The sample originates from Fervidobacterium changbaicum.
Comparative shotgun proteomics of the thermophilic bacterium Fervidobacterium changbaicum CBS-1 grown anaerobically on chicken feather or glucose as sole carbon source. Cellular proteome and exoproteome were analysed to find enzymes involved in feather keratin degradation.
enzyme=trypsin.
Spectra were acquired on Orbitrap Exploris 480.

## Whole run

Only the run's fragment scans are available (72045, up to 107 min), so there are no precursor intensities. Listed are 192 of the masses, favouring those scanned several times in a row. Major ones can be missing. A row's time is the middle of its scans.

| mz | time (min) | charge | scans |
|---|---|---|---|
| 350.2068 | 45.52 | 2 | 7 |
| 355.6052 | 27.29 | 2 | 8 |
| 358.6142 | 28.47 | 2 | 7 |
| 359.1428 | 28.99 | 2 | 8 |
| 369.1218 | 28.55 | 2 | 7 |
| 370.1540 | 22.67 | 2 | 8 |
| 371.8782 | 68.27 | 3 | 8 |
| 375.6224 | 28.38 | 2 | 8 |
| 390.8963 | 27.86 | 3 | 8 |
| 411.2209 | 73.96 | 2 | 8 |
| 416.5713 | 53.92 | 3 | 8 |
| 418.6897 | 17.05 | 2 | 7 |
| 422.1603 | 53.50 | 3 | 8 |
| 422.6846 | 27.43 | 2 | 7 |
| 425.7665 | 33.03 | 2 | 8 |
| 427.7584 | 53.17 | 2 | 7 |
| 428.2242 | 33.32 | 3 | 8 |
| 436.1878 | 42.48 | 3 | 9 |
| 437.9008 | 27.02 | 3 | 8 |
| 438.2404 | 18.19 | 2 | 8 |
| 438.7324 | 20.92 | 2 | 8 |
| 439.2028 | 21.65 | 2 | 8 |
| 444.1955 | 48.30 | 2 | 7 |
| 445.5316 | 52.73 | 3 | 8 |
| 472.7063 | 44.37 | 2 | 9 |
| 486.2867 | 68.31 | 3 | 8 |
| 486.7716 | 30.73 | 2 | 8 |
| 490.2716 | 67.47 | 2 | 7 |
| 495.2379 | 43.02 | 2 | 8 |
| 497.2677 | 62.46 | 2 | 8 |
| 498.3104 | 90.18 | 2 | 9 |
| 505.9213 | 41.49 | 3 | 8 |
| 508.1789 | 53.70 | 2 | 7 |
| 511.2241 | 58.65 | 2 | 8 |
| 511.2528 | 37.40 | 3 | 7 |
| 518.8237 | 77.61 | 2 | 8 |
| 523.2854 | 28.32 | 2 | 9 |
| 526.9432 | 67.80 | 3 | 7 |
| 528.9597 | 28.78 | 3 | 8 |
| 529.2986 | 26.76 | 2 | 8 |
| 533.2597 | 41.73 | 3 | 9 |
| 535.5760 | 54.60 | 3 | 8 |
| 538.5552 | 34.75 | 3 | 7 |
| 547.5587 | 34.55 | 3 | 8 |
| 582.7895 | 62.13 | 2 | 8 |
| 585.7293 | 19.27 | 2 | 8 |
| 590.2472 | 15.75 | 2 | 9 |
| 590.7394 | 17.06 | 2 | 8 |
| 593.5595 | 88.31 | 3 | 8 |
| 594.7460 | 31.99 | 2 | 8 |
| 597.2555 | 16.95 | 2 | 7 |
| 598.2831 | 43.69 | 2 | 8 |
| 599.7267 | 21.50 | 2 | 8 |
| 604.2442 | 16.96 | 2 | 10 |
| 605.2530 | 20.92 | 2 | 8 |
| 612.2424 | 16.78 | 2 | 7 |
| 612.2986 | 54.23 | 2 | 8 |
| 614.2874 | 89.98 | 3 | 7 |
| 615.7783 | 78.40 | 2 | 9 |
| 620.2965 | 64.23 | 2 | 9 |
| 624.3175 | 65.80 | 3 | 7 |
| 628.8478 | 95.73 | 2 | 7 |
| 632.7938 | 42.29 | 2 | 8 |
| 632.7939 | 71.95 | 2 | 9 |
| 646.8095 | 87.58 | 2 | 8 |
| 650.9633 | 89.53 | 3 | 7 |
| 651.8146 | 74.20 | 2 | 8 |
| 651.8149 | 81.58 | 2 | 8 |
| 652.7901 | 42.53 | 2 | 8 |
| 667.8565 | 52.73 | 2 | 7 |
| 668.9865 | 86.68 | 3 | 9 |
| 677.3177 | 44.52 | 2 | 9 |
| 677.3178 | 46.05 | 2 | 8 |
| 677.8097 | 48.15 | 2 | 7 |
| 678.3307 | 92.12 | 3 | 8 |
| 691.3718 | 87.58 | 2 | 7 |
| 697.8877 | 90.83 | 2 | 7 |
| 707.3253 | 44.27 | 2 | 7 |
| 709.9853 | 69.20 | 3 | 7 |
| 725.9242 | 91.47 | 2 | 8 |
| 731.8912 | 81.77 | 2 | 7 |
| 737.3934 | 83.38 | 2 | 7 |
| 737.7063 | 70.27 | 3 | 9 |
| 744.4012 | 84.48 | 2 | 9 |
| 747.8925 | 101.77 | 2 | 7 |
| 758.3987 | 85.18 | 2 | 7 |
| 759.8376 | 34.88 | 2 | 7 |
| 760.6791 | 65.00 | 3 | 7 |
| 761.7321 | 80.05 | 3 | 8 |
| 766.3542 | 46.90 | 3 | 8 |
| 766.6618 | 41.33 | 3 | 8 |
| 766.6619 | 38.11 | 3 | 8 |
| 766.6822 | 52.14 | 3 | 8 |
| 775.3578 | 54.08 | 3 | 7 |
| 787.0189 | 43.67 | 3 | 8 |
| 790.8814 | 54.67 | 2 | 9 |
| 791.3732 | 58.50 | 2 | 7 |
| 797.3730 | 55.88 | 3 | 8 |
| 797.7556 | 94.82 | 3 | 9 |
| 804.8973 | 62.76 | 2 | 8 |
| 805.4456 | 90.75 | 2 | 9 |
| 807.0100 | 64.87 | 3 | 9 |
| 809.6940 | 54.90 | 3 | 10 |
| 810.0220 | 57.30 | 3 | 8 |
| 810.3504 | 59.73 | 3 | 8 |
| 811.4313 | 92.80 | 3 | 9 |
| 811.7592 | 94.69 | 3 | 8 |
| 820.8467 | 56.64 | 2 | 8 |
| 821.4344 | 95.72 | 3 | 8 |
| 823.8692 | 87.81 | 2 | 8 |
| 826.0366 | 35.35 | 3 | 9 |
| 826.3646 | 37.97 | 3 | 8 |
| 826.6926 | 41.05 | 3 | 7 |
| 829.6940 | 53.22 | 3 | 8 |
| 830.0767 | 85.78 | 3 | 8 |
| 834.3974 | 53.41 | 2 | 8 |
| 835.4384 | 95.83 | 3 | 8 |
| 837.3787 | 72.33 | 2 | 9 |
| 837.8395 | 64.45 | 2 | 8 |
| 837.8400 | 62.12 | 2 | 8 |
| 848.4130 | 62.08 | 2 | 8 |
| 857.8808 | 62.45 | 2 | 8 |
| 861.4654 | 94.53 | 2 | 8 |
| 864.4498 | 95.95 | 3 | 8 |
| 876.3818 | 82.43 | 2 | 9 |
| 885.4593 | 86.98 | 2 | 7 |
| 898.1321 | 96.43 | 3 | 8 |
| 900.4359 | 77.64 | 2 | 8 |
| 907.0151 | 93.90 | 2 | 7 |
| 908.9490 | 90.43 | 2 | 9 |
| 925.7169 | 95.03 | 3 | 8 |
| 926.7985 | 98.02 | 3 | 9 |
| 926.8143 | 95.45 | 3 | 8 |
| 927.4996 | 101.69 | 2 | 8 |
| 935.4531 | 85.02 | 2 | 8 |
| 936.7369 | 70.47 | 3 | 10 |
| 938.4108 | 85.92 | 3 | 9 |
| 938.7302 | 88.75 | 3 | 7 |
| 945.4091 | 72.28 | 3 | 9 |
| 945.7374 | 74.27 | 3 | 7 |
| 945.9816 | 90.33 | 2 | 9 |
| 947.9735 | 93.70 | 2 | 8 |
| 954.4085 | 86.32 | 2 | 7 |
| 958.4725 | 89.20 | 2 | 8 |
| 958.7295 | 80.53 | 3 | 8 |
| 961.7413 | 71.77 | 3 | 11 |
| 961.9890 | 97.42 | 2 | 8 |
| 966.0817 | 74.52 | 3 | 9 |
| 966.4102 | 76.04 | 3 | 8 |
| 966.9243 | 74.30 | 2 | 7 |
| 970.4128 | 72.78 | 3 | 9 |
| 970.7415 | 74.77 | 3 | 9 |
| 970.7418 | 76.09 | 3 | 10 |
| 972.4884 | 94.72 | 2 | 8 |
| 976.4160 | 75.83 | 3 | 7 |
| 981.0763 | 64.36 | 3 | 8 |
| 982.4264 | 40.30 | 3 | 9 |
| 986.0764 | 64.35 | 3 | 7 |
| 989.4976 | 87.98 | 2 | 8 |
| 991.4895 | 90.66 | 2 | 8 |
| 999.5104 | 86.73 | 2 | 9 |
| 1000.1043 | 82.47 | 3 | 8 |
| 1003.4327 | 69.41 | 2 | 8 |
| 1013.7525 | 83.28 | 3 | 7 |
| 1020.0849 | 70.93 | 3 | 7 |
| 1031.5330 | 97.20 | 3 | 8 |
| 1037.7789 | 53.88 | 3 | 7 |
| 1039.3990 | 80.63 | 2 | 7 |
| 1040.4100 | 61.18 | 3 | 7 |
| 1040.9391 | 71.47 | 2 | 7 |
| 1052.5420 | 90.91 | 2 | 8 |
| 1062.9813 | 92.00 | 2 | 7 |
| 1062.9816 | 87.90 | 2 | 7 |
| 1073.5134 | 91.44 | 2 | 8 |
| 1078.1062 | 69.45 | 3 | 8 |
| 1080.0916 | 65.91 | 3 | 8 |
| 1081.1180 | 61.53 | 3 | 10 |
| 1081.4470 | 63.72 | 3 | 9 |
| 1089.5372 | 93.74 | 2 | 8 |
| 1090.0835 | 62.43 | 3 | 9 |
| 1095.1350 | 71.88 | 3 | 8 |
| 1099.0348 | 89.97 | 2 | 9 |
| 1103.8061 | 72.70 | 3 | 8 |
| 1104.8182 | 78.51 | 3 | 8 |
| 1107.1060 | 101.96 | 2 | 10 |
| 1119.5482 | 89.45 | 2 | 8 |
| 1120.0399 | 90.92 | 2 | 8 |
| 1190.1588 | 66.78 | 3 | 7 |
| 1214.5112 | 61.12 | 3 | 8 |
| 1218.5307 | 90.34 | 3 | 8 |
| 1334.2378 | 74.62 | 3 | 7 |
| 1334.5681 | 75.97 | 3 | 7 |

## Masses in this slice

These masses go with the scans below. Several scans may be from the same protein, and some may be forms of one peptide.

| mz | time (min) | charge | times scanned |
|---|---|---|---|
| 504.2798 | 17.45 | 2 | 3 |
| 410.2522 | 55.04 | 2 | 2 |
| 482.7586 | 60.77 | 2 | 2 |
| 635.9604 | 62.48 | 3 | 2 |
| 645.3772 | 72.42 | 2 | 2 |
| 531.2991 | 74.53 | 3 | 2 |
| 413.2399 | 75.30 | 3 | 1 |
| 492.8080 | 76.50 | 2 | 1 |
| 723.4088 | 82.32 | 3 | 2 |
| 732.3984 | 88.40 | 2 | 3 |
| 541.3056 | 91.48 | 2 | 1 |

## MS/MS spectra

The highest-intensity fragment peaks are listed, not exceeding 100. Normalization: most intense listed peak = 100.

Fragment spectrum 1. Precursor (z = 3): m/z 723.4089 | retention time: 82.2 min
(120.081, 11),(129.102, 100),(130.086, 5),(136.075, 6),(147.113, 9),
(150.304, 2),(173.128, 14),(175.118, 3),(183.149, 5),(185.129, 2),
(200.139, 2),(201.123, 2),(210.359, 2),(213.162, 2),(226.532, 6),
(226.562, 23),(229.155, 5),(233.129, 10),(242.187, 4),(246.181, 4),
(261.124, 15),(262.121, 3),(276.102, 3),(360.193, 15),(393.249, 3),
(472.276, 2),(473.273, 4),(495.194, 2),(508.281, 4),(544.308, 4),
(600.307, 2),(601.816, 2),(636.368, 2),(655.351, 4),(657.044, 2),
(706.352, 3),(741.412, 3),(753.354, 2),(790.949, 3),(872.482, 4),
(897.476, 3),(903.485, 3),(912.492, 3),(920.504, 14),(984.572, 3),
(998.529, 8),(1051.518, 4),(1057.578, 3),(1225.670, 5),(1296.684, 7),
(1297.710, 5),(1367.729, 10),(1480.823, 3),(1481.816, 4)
Assigned peaks: y1 = 147.113, y2 = 246.181, y3 = 393.249, y4 = 508.281, y5 = 655.351, y7 = 897.476, y8 = 998.529, y10 = 1225.670, y11 = 1296.684, y12 = 1367.729, y13 = 1480.823, y16 2+ = 920.504, b2 = 201.123, b9 2+ = 472.276, b12 2+ = 636.368, y1-H2O = 129.102, y1-NH3 = 130.086, y2-NH3 = 229.155, a2 = 173.128, internal PYV = 360.193, internal PYVL = 473.273, internal PYVLA = 544.308, immonium F = 120.081, immonium Y = 136.075, y13 M+1 = 1481.816
Putative peptide: SLKPYVLAANLTNKFDFVK
Chance of being right: 99%
Lower-ranked matches: n/a

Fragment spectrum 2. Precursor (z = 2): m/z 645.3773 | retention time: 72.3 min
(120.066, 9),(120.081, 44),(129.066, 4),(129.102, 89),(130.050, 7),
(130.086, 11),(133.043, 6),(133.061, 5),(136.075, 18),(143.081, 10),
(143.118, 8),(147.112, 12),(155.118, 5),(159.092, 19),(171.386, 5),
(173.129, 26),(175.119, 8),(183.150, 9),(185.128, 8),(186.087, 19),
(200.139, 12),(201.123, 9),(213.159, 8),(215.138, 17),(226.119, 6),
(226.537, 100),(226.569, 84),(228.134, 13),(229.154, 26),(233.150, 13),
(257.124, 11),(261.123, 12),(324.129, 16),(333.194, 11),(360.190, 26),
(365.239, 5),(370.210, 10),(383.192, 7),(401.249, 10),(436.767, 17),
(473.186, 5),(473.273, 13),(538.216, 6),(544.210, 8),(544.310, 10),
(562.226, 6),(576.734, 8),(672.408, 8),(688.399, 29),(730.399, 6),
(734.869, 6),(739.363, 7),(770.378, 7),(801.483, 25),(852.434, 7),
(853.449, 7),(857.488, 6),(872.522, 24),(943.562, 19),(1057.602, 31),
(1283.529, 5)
Assigned peaks: y1 = 120.066, y2 = 233.150, b2 = 201.123, b6 = 688.399, b7 = 801.483, b7 2+ = 401.249, b8 = 872.522, b8 2+ = 436.767, b9 = 943.562, b10 = 1057.602, y2-H2O = 215.138, a2 = 173.129, internal AAN = 257.124, internal PYV = 360.190, internal LAAN = 370.210, internal PYVL = 473.273, internal PYVLA = 544.310, immonium Y = 136.075
Putative peptide: SLKPYVLAANLT
Chance of being right: 99%
Lower-ranked matches: n/a

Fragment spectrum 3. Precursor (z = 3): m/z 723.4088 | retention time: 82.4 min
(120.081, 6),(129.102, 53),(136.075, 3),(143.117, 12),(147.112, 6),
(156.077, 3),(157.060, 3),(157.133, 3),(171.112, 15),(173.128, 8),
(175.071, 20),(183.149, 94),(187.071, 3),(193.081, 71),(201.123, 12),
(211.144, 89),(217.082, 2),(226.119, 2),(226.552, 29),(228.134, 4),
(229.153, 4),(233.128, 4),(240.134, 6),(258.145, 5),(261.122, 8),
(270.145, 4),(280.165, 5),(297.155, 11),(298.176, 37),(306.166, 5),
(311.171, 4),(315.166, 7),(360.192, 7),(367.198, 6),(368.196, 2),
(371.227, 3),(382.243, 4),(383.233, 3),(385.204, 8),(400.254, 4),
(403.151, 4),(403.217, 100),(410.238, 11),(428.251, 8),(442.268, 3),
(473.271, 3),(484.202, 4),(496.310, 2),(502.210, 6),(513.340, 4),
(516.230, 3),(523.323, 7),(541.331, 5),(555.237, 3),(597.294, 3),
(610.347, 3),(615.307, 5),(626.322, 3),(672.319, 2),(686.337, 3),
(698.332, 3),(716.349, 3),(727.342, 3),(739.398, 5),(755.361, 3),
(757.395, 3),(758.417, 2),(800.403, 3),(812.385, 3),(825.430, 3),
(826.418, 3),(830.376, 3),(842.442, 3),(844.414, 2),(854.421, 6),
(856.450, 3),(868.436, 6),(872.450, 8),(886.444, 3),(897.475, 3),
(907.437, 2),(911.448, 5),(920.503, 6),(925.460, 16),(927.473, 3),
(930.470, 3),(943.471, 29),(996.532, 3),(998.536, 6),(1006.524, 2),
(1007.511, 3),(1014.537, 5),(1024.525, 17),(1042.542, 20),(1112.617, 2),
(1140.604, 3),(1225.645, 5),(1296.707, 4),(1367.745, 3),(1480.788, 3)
Same precursor as scan 1 and at about the same time. Recurring here: that scan's b2, y1, y7, y8, y10, y11, y12 and y16 2+.
Assigned peaks: y1 = 147.112, y7 = 897.475, y8 = 998.536, y10 = 1225.645, y11 = 1296.707, y12 = 1367.745, y13 = 1480.788, y16 2+ = 920.503, b2 = 201.123, y1-H2O = 129.102, y2-NH3 = 229.153, b8-NH3 2+ = 428.251, a2 = 173.128, immonium F = 120.081, immonium Y = 136.075
Putative peptide: SLKPYVLAANLTNKFDFVK
Chance of being right: 90%
Lower-ranked matches: n/a

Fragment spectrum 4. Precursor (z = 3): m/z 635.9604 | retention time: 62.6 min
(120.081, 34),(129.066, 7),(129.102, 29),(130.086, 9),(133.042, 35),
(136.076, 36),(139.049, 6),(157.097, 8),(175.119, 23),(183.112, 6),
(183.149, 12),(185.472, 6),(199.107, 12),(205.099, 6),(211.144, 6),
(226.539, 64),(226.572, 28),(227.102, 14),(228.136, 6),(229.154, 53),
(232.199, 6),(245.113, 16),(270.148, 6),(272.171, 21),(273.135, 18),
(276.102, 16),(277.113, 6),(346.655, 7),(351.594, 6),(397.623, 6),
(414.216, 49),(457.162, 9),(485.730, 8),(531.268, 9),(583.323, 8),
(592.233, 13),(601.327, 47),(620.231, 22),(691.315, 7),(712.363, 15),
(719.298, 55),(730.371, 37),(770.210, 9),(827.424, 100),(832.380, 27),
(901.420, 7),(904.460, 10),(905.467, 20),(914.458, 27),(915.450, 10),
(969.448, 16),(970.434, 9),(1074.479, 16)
Assigned peaks: no ion series assigned
Putative peptide: unidentified

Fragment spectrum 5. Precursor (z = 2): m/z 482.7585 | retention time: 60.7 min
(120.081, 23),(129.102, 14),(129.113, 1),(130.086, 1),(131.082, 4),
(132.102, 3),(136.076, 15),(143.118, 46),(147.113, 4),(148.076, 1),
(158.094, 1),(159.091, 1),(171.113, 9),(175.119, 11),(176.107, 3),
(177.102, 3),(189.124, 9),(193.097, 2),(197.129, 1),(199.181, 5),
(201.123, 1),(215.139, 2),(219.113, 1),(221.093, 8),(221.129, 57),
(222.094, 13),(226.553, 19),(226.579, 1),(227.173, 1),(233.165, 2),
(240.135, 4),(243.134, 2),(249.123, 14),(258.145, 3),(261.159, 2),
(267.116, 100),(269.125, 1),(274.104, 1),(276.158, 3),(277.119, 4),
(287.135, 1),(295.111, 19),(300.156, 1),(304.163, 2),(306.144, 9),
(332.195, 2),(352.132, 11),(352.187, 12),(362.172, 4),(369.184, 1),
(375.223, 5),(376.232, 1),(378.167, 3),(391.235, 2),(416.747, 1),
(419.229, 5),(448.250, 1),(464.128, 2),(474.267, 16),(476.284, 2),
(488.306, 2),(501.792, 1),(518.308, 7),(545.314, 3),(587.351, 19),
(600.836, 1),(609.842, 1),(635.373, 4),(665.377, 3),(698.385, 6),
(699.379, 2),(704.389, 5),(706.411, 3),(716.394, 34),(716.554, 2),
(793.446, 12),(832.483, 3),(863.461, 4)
Assigned peaks: y1 = 175.119, y2 = 304.163, y4 = 474.267, y5 = 587.351, y6 = 716.394, y7 = 863.461, b2 = 249.123, b3 = 378.167, y1-NH3 = 158.094, y2-NH3 = 287.135, y6-H2O = 698.385, a2 = 221.129, internal ELG = 300.156, immonium F = 120.081, immonium R = 129.113
Putative peptide: TFELGLER
Chance of being right: 99%
Lower-ranked matches: n/a

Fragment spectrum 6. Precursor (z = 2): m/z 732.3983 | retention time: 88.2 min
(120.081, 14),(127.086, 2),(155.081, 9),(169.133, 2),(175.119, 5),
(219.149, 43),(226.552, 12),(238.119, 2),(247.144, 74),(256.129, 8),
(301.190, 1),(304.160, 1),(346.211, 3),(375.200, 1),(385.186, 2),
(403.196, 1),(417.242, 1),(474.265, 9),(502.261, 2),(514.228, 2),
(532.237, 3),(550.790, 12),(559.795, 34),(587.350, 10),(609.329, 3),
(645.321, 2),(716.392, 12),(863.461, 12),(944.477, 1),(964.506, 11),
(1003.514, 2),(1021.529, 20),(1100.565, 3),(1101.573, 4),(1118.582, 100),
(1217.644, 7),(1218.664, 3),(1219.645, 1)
Against scan 5, the neutral mass is about 499.28 Da heavier. The peaks in common include that scan's y1, y2, y4, y5, y6 and y7.
Assigned peaks: y1 = 175.119, y2 = 304.160, y3 = 417.242, y4 = 474.265, y5 = 587.350, y6 = 716.392, y7 = 863.461, y8 = 964.506, y9 = 1021.529, y10 = 1118.582, y10 2+ = 559.795, y11 = 1217.644, y11 2+ = 609.329, b2 = 247.144, b3 = 346.211, y9-H2O = 1003.514, y9-H2O 2+ = 502.261, y10-H2O = 1100.565, y10-H2O 2+ = 550.790, a2 = 219.149, internal PG-CO = 127.086, internal PG = 155.081, internal PGT-H2O = 238.119, internal PGT = 256.129, internal PGTF = 403.196, internal PGTFE = 532.237, internal PGTFEL = 645.321, immonium F = 120.081
Putative peptide: VFVPGTFELGLER
Chance of being right: 99%
Lower-ranked matches: n/a

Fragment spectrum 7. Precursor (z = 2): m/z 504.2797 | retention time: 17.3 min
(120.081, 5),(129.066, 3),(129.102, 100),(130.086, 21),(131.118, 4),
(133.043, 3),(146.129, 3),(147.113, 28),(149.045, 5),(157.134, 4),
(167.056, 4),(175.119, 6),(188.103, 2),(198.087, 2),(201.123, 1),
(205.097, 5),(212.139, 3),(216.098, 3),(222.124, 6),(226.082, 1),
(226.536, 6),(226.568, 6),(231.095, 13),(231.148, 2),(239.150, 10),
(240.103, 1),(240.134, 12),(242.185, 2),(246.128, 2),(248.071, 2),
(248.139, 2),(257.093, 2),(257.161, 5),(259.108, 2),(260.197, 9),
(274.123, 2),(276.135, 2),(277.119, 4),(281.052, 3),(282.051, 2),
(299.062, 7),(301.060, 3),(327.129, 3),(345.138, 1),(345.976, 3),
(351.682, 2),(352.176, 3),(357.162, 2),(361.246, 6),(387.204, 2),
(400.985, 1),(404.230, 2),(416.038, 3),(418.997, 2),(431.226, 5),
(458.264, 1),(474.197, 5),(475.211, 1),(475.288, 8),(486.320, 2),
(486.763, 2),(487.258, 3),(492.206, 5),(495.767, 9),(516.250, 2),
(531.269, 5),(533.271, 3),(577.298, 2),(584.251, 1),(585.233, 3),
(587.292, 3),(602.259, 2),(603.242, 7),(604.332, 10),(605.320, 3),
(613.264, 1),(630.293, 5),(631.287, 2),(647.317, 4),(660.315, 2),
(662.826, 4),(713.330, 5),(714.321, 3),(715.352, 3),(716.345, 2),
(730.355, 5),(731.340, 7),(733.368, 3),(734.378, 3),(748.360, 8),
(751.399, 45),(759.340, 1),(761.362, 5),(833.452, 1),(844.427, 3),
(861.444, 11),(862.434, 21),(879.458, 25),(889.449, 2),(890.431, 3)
Assigned peaks: y1 = 147.113, y2 = 260.197, y3 = 361.246, y4 = 475.288, y5 = 604.332, y6 = 751.399, y7 = 879.458, b2 = 257.161, b3 = 404.230, b4 = 533.271, b5 = 647.317, b6 = 748.360, b7 = 861.444, b7 2+ = 431.226, y1-H2O = 129.102, y1-NH3 = 130.086, y2-H2O = 242.185, y4-NH3 = 458.264, y6-NH3 = 734.378, y7-NH3 = 862.434, b2-H2O = 239.150, b2-NH3 = 240.134, b3-NH3 = 387.204, b4-NH3 = 516.250, b5-NH3 = 630.293, b6-H2O = 730.355, b6-NH3 = 731.340, b7-NH3 = 844.427, a7 = 833.452, parent-NH3 2+ = 495.767, internal NT-CO = 188.103, internal NT-H2O = 198.087, internal NT = 216.098, internal QF-CO = 248.139, internal FE-H2O = 259.108, internal QF = 276.135, internal FE = 277.119, internal ENT-H2O = 327.129, internal ENT = 345.138, internal FENT = 492.206, immonium F = 120.081
Putative peptide: KQFENTLK
Chance of being right: 99%
Lower-ranked matches: n/a

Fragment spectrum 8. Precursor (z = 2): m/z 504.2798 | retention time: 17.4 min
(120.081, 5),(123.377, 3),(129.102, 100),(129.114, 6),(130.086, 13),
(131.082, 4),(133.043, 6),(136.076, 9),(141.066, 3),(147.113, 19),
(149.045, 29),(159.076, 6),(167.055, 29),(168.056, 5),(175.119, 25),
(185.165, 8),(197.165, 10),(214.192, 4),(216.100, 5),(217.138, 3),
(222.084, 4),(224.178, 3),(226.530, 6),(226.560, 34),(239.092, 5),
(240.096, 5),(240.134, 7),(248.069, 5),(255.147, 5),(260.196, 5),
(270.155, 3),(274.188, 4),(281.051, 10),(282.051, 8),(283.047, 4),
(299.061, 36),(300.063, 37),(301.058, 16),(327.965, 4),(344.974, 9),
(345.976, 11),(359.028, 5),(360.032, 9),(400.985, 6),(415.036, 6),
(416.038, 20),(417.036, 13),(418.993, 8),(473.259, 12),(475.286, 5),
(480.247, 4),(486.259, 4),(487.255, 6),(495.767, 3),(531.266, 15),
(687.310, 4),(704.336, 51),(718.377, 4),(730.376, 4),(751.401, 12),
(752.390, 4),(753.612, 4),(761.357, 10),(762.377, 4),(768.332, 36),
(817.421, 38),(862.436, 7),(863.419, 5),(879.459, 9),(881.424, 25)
The same precursor as scan 7 and at about the same time. Recurring here: that scan's y1, y2, y4, y6 and y7.
Assigned peaks: y1 = 147.113, y2 = 260.196, y4 = 475.286, y6 = 751.401, y7 = 879.459, y1-H2O = 129.102, y1-NH3 = 130.086, y7-NH3 = 862.436, b2-NH3 = 240.134, parent-NH3 2+ = 495.767, immonium F = 120.081
Putative peptide: KQFENTLK
Chance of being right: 90%
Lower-ranked matches: n/a

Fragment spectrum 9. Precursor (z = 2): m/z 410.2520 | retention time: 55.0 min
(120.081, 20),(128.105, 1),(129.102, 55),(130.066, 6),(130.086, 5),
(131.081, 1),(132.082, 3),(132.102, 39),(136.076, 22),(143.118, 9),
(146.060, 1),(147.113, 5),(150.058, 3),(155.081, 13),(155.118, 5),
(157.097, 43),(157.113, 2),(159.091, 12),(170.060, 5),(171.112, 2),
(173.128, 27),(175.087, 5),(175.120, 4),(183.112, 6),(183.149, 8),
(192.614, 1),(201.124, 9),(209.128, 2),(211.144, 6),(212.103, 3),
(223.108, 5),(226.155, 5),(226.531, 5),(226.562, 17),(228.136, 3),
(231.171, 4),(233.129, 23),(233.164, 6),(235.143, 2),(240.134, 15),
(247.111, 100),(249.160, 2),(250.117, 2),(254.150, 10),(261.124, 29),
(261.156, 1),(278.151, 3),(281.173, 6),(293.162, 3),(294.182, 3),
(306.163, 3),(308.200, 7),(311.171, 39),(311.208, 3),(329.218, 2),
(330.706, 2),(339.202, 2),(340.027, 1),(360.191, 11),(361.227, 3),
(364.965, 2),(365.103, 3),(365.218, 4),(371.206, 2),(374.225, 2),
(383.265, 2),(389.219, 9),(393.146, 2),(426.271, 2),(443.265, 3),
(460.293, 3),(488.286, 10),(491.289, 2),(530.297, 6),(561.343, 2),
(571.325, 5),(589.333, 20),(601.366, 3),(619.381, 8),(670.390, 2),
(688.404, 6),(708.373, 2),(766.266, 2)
Assigned peaks: y1 = 132.102, y2 = 231.171, y4 = 491.289, y5 = 619.381, b2 = 201.124, b3 = 329.218, b4 = 426.271, b5 = 589.333, b6 = 688.404, b2-H2O = 183.112, b3-H2O = 311.208, b5-H2O = 571.325, b6-H2O = 670.390, a2 = 173.128, a5 = 561.343, internal PYV = 360.191, internal KPY = 389.219, internal KPYV = 488.286, immonium Y = 136.076
Putative peptide: SLKPYVL
Chance of being right: 95%
Lower-ranked matches: n/a

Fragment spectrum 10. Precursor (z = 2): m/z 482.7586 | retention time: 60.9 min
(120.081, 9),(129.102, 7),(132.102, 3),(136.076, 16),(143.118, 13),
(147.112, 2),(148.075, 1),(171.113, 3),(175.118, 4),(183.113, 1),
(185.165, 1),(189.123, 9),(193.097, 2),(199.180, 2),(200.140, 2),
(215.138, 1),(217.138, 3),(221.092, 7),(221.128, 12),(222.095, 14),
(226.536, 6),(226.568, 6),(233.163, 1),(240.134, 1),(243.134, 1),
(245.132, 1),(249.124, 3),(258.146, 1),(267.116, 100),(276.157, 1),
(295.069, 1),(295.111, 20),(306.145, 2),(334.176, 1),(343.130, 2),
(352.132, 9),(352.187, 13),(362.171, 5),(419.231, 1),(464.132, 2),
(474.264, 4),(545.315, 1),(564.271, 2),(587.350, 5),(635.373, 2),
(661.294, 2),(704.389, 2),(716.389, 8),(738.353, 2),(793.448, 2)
Same precursor as scan 5 and at about the same time. The peaks in common include that scan's b2, y1, y4, y5 and y6.
Assigned peaks: y1 = 175.118, y4 = 474.264, y5 = 587.350, y6 = 716.389, b2 = 249.124, a2 = 221.128, immonium F = 120.081
Putative peptide: TFELGLER
Chance of being right: 65%
Lower-ranked matches: something else - 35%

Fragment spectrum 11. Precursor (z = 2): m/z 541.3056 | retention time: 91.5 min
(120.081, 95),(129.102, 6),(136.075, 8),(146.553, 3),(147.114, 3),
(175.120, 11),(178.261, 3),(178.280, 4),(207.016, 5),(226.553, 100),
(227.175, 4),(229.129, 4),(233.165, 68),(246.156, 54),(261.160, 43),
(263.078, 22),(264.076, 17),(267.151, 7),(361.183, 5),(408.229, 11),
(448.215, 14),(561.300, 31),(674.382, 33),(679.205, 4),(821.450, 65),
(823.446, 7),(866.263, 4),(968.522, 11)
Assigned peaks: y1 = 175.120, y2 = 246.156, y3 = 361.183, y4 = 448.215, y5 = 561.300, y6 = 674.382, y7 = 821.450, y8 = 968.522, b2 = 261.160, b3 = 408.229, y2-NH3 = 229.129, a2 = 233.165, internal LL = 227.175, immonium F = 120.081
Putative peptide: LFFLLSDAR
Chance of being right: 99%
Lower-ranked matches: n/a

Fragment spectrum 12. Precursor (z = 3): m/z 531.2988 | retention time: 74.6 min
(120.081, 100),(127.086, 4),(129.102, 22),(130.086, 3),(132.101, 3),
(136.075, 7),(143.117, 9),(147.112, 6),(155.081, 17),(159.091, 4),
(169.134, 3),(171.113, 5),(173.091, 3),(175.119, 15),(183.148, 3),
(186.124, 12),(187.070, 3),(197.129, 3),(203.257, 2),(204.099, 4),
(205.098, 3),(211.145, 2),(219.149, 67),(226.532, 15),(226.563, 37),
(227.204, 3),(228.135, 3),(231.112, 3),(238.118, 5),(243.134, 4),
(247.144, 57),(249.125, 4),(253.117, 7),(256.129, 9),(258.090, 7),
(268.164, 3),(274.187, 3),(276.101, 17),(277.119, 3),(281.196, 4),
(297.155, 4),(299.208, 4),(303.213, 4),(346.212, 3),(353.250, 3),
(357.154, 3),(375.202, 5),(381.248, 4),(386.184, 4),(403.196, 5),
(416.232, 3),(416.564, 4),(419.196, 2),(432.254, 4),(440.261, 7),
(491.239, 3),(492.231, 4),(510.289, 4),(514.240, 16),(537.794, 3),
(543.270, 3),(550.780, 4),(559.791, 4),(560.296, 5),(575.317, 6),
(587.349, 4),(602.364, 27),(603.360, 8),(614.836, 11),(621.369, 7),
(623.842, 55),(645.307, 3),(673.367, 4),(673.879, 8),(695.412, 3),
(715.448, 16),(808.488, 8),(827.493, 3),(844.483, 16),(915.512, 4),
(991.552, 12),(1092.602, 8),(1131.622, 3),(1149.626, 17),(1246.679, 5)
Compared with scan 6, this peptide measures about 128.09 Da heavier. Shared peaks include that scan's b2 and b3. Shifted by that mass: scan 6's y1 to 303.213 (y2 here), y2 to 432.254 (y3 here), y4 to 602.364 (y5 here), y5 to 715.448 (y6 here), y6 to 844.483 (y7 here).
Assigned peaks: y1 = 147.112, y2 = 303.213, y3 = 432.254, y5 = 602.364, y6 = 715.448, y7 = 844.483, y8 = 991.552, y9 = 1092.602, y10 = 1149.626, y10 2+ = 575.317, y11 = 1246.679, y11 2+ = 623.842, y11 3+ = 416.232, b2 = 247.144, b3 = 346.212, y1-H2O = 129.102, y1-NH3 = 130.086, y9-H2O 2+ = 537.794, y10-H2O = 1131.622, y11-H2O 2+ = 614.836, a2 = 219.149, internal PG-CO = 127.086, internal LG-CO = 143.117, internal PG = 155.081, internal VP-CO = 169.134, internal LG = 171.113, internal VP = 197.129, internal TF-H2O = 231.112, internal PGT-H2O = 238.118, internal EL = 243.134, internal TF = 249.125, internal PGT = 256.129, internal FE = 277.119, internal PGTF = 403.196, immonium F = 120.081, y11 3+ M+1 = 416.564
Putative peptide: VFVPGTFELGLERK
Chance of being right: 99%
Lower-ranked matches: n/a

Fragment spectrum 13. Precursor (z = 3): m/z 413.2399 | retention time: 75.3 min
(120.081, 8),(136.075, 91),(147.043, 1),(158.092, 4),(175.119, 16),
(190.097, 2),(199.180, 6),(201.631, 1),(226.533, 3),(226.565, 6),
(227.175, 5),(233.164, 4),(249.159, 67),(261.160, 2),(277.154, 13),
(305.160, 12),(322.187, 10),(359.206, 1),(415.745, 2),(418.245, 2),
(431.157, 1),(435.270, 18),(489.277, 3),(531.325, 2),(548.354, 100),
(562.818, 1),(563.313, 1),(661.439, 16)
Assigned peaks: y1 = 175.119, y3 2+ = 201.631, y6 2+ = 359.206, y7 2+ = 415.745, y8 2+ = 489.277, y9 2+ = 562.818, b2 = 261.160, y1-NH3 = 158.092, a2 = 233.164, immonium F = 120.081
Putative peptide: LFFLLSDARR
Chance of being right: 90%
Lower-ranked matches: n/a

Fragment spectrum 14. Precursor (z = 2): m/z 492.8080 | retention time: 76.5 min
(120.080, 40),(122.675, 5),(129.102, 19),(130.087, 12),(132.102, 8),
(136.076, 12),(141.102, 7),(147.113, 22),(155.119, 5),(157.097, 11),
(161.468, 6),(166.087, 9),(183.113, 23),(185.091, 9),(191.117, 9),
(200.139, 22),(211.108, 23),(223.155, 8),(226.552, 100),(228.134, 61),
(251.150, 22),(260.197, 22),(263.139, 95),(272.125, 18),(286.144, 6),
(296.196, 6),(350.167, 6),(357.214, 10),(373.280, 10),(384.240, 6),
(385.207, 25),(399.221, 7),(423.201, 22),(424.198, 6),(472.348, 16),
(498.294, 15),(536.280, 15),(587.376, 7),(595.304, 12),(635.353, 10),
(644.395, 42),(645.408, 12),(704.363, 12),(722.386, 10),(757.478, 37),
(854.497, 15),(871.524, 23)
Assigned peaks: y1 = 147.113, y2 = 260.197, y3 = 373.280, y4 = 472.348, y5 = 587.376, y6 = 644.395, y7 = 757.478, y8 = 871.524, b2 = 228.134, y1-H2O = 129.102, y1-NH3 = 130.087, y8-NH3 = 854.497, b2-NH3 = 211.108, b6-NH3 = 595.304, a2 = 200.139, internal GDV = 272.125, internal IGDV = 385.207
Putative peptide: LNIGDVLIK
Chance of being right: 99%
Lower-ranked matches: n/a

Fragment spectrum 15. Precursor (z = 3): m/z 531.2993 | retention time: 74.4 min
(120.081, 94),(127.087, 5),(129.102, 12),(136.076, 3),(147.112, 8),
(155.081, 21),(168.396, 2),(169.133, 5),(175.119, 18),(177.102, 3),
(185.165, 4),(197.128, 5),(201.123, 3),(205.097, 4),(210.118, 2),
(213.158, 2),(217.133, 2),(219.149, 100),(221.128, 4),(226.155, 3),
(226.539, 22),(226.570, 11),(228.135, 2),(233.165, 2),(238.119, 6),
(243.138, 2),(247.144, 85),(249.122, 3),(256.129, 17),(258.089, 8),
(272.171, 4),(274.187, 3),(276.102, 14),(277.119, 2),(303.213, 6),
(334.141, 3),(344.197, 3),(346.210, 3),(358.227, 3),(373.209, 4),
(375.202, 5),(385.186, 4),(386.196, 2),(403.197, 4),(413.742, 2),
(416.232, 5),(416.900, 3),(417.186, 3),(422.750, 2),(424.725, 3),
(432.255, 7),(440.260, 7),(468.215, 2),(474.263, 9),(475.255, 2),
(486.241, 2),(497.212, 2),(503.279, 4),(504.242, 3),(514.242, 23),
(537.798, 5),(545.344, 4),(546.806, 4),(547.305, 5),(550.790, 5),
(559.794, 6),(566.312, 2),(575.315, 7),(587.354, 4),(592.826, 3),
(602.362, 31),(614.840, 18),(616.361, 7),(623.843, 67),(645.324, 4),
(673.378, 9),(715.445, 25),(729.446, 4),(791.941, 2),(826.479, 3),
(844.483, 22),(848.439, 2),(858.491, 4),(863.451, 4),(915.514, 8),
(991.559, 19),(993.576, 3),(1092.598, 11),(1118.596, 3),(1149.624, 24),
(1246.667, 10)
Same precursor as scan 12 and at about the same time. Shared peaks include scan 12's y7, y8, y9, y10, y10 2+, y11, y11 2+ and y11 3+.
Assigned peaks: y1 = 147.112, y2 = 303.213, y3 = 432.255, y4 = 545.344, y5 = 602.362, y6 = 715.445, y6 2+ = 358.227, y7 = 844.483, y7 2+ = 422.750, y8 = 991.559, y9 = 1092.598, y9 2+ = 546.806, y10 = 1149.624, y10 2+ = 575.315, y11 = 1246.667, y11 2+ = 623.843, y11 3+ = 416.232, y12 2+ = 673.378, b2 = 247.144, b3 = 346.210, y1-H2O = 129.102, y7-H2O = 826.479, y7-H2O 2+ = 413.742, y9-H2O 2+ = 537.798, y10-H2O 2+ = 566.312, y11-H2O 2+ = 614.840, a2 = 219.149, internal PG-CO = 127.087, internal PG = 155.081, internal VP-CO = 169.133, internal VP = 197.128, internal TF-CO = 221.128, internal PGT-H2O = 238.119, internal TF = 249.122, internal PGT = 256.129, internal FE = 277.119, internal FVP = 344.197, internal PGTF = 403.197, internal PGTFEL = 645.324, immonium F = 120.081, y9 2+ M+1 = 547.305
Putative peptide: VFVPGTFELGLERK
Chance of being right: 99%
Lower-ranked matches: n/a

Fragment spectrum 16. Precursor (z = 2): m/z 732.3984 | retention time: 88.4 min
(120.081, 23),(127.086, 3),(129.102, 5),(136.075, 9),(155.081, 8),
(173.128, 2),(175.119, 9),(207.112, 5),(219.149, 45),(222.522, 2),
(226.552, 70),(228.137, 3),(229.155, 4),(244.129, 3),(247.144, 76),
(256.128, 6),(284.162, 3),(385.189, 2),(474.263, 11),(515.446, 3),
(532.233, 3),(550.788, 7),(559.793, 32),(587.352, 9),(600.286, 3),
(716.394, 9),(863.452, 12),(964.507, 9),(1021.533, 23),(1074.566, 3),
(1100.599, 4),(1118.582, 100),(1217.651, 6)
The same precursor as scan 6 and at about the same time. Recurring here: scan 6's y5, y6, y7, y8, y9, y10, y10 2+ and y11.
Assigned peaks: y1 = 175.119, y4 = 474.263, y5 = 587.352, y6 = 716.394, y7 = 863.452, y8 = 964.507, y9 = 1021.533, y10 = 1118.582, y10 2+ = 559.793, y11 = 1217.651, b2 = 247.144, y10-H2O 2+ = 550.788, a2 = 219.149, internal PG-CO = 127.086, internal PG = 155.081, internal PGT = 256.128, immonium F = 120.081
Putative peptide: VFVPGTFELGLER
Chance of being right: 99%
Lower-ranked matches: n/a

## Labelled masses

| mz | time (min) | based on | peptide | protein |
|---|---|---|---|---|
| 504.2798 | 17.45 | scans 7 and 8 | KQFENTLK | LysM peptidoglycan-binding domain-containing protein (A0ABX5QQW4) |
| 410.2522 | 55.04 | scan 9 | SLKPYVL | LysM peptidoglycan-binding domain-containing protein (A0ABX5QQW4) |
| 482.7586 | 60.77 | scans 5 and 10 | TFELGLER | LysM peptidoglycan-binding domain-containing protein (A0ABX5QQW4) |
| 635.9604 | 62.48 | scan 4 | unassigned | - |
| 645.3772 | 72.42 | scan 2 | SLKPYVLAANLT | LysM peptidoglycan-binding domain-containing protein (A0ABX5QQW4) |
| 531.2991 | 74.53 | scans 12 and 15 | VFVPGTFELGLERK | LysM peptidoglycan-binding domain-containing protein (A0ABX5QQW4) |
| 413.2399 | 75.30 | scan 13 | LFFLLSDARR | Prepilin-type N-terminal cleavage/methylation domain-containing protein (A0AAE5XBL4) |
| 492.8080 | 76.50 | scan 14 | LNIGDVLIK | LysM peptidoglycan-binding domain-containing protein (A0ABX5QQW4) |
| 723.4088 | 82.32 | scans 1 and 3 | SLKPYVLAANLTNKFDFVK | LysM peptidoglycan-binding domain-containing protein (A0ABX5QQW4) |
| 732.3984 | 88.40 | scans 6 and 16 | VFVPGTFELGLER | LysM peptidoglycan-binding domain-containing protein (A0ABX5QQW4) |
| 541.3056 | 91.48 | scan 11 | LFFLLSDAR | Prepilin-type N-terminal cleavage/methylation domain-containing protein (A0AAE5XBL4) |

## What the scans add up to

- Scans 1, 2, 3, 5, 6, 7, 8, 9, 12, 14, 15 and 16: 8 peptides of LysM peptidoglycan-binding domain-containing protein (CBS1_02480, A0ABX5QQW4). These scans cover residues 112-151 and 225-233 of its 600 residues. Scan 10 may belong here too.
- Scans 11 and 13: 2 peptides of Prepilin-type N-terminal cleavage/methylation domain-containing protein (CBS1_03630, A0AAE5XBL4). These scans cover residues 60-69 of its 187 residues.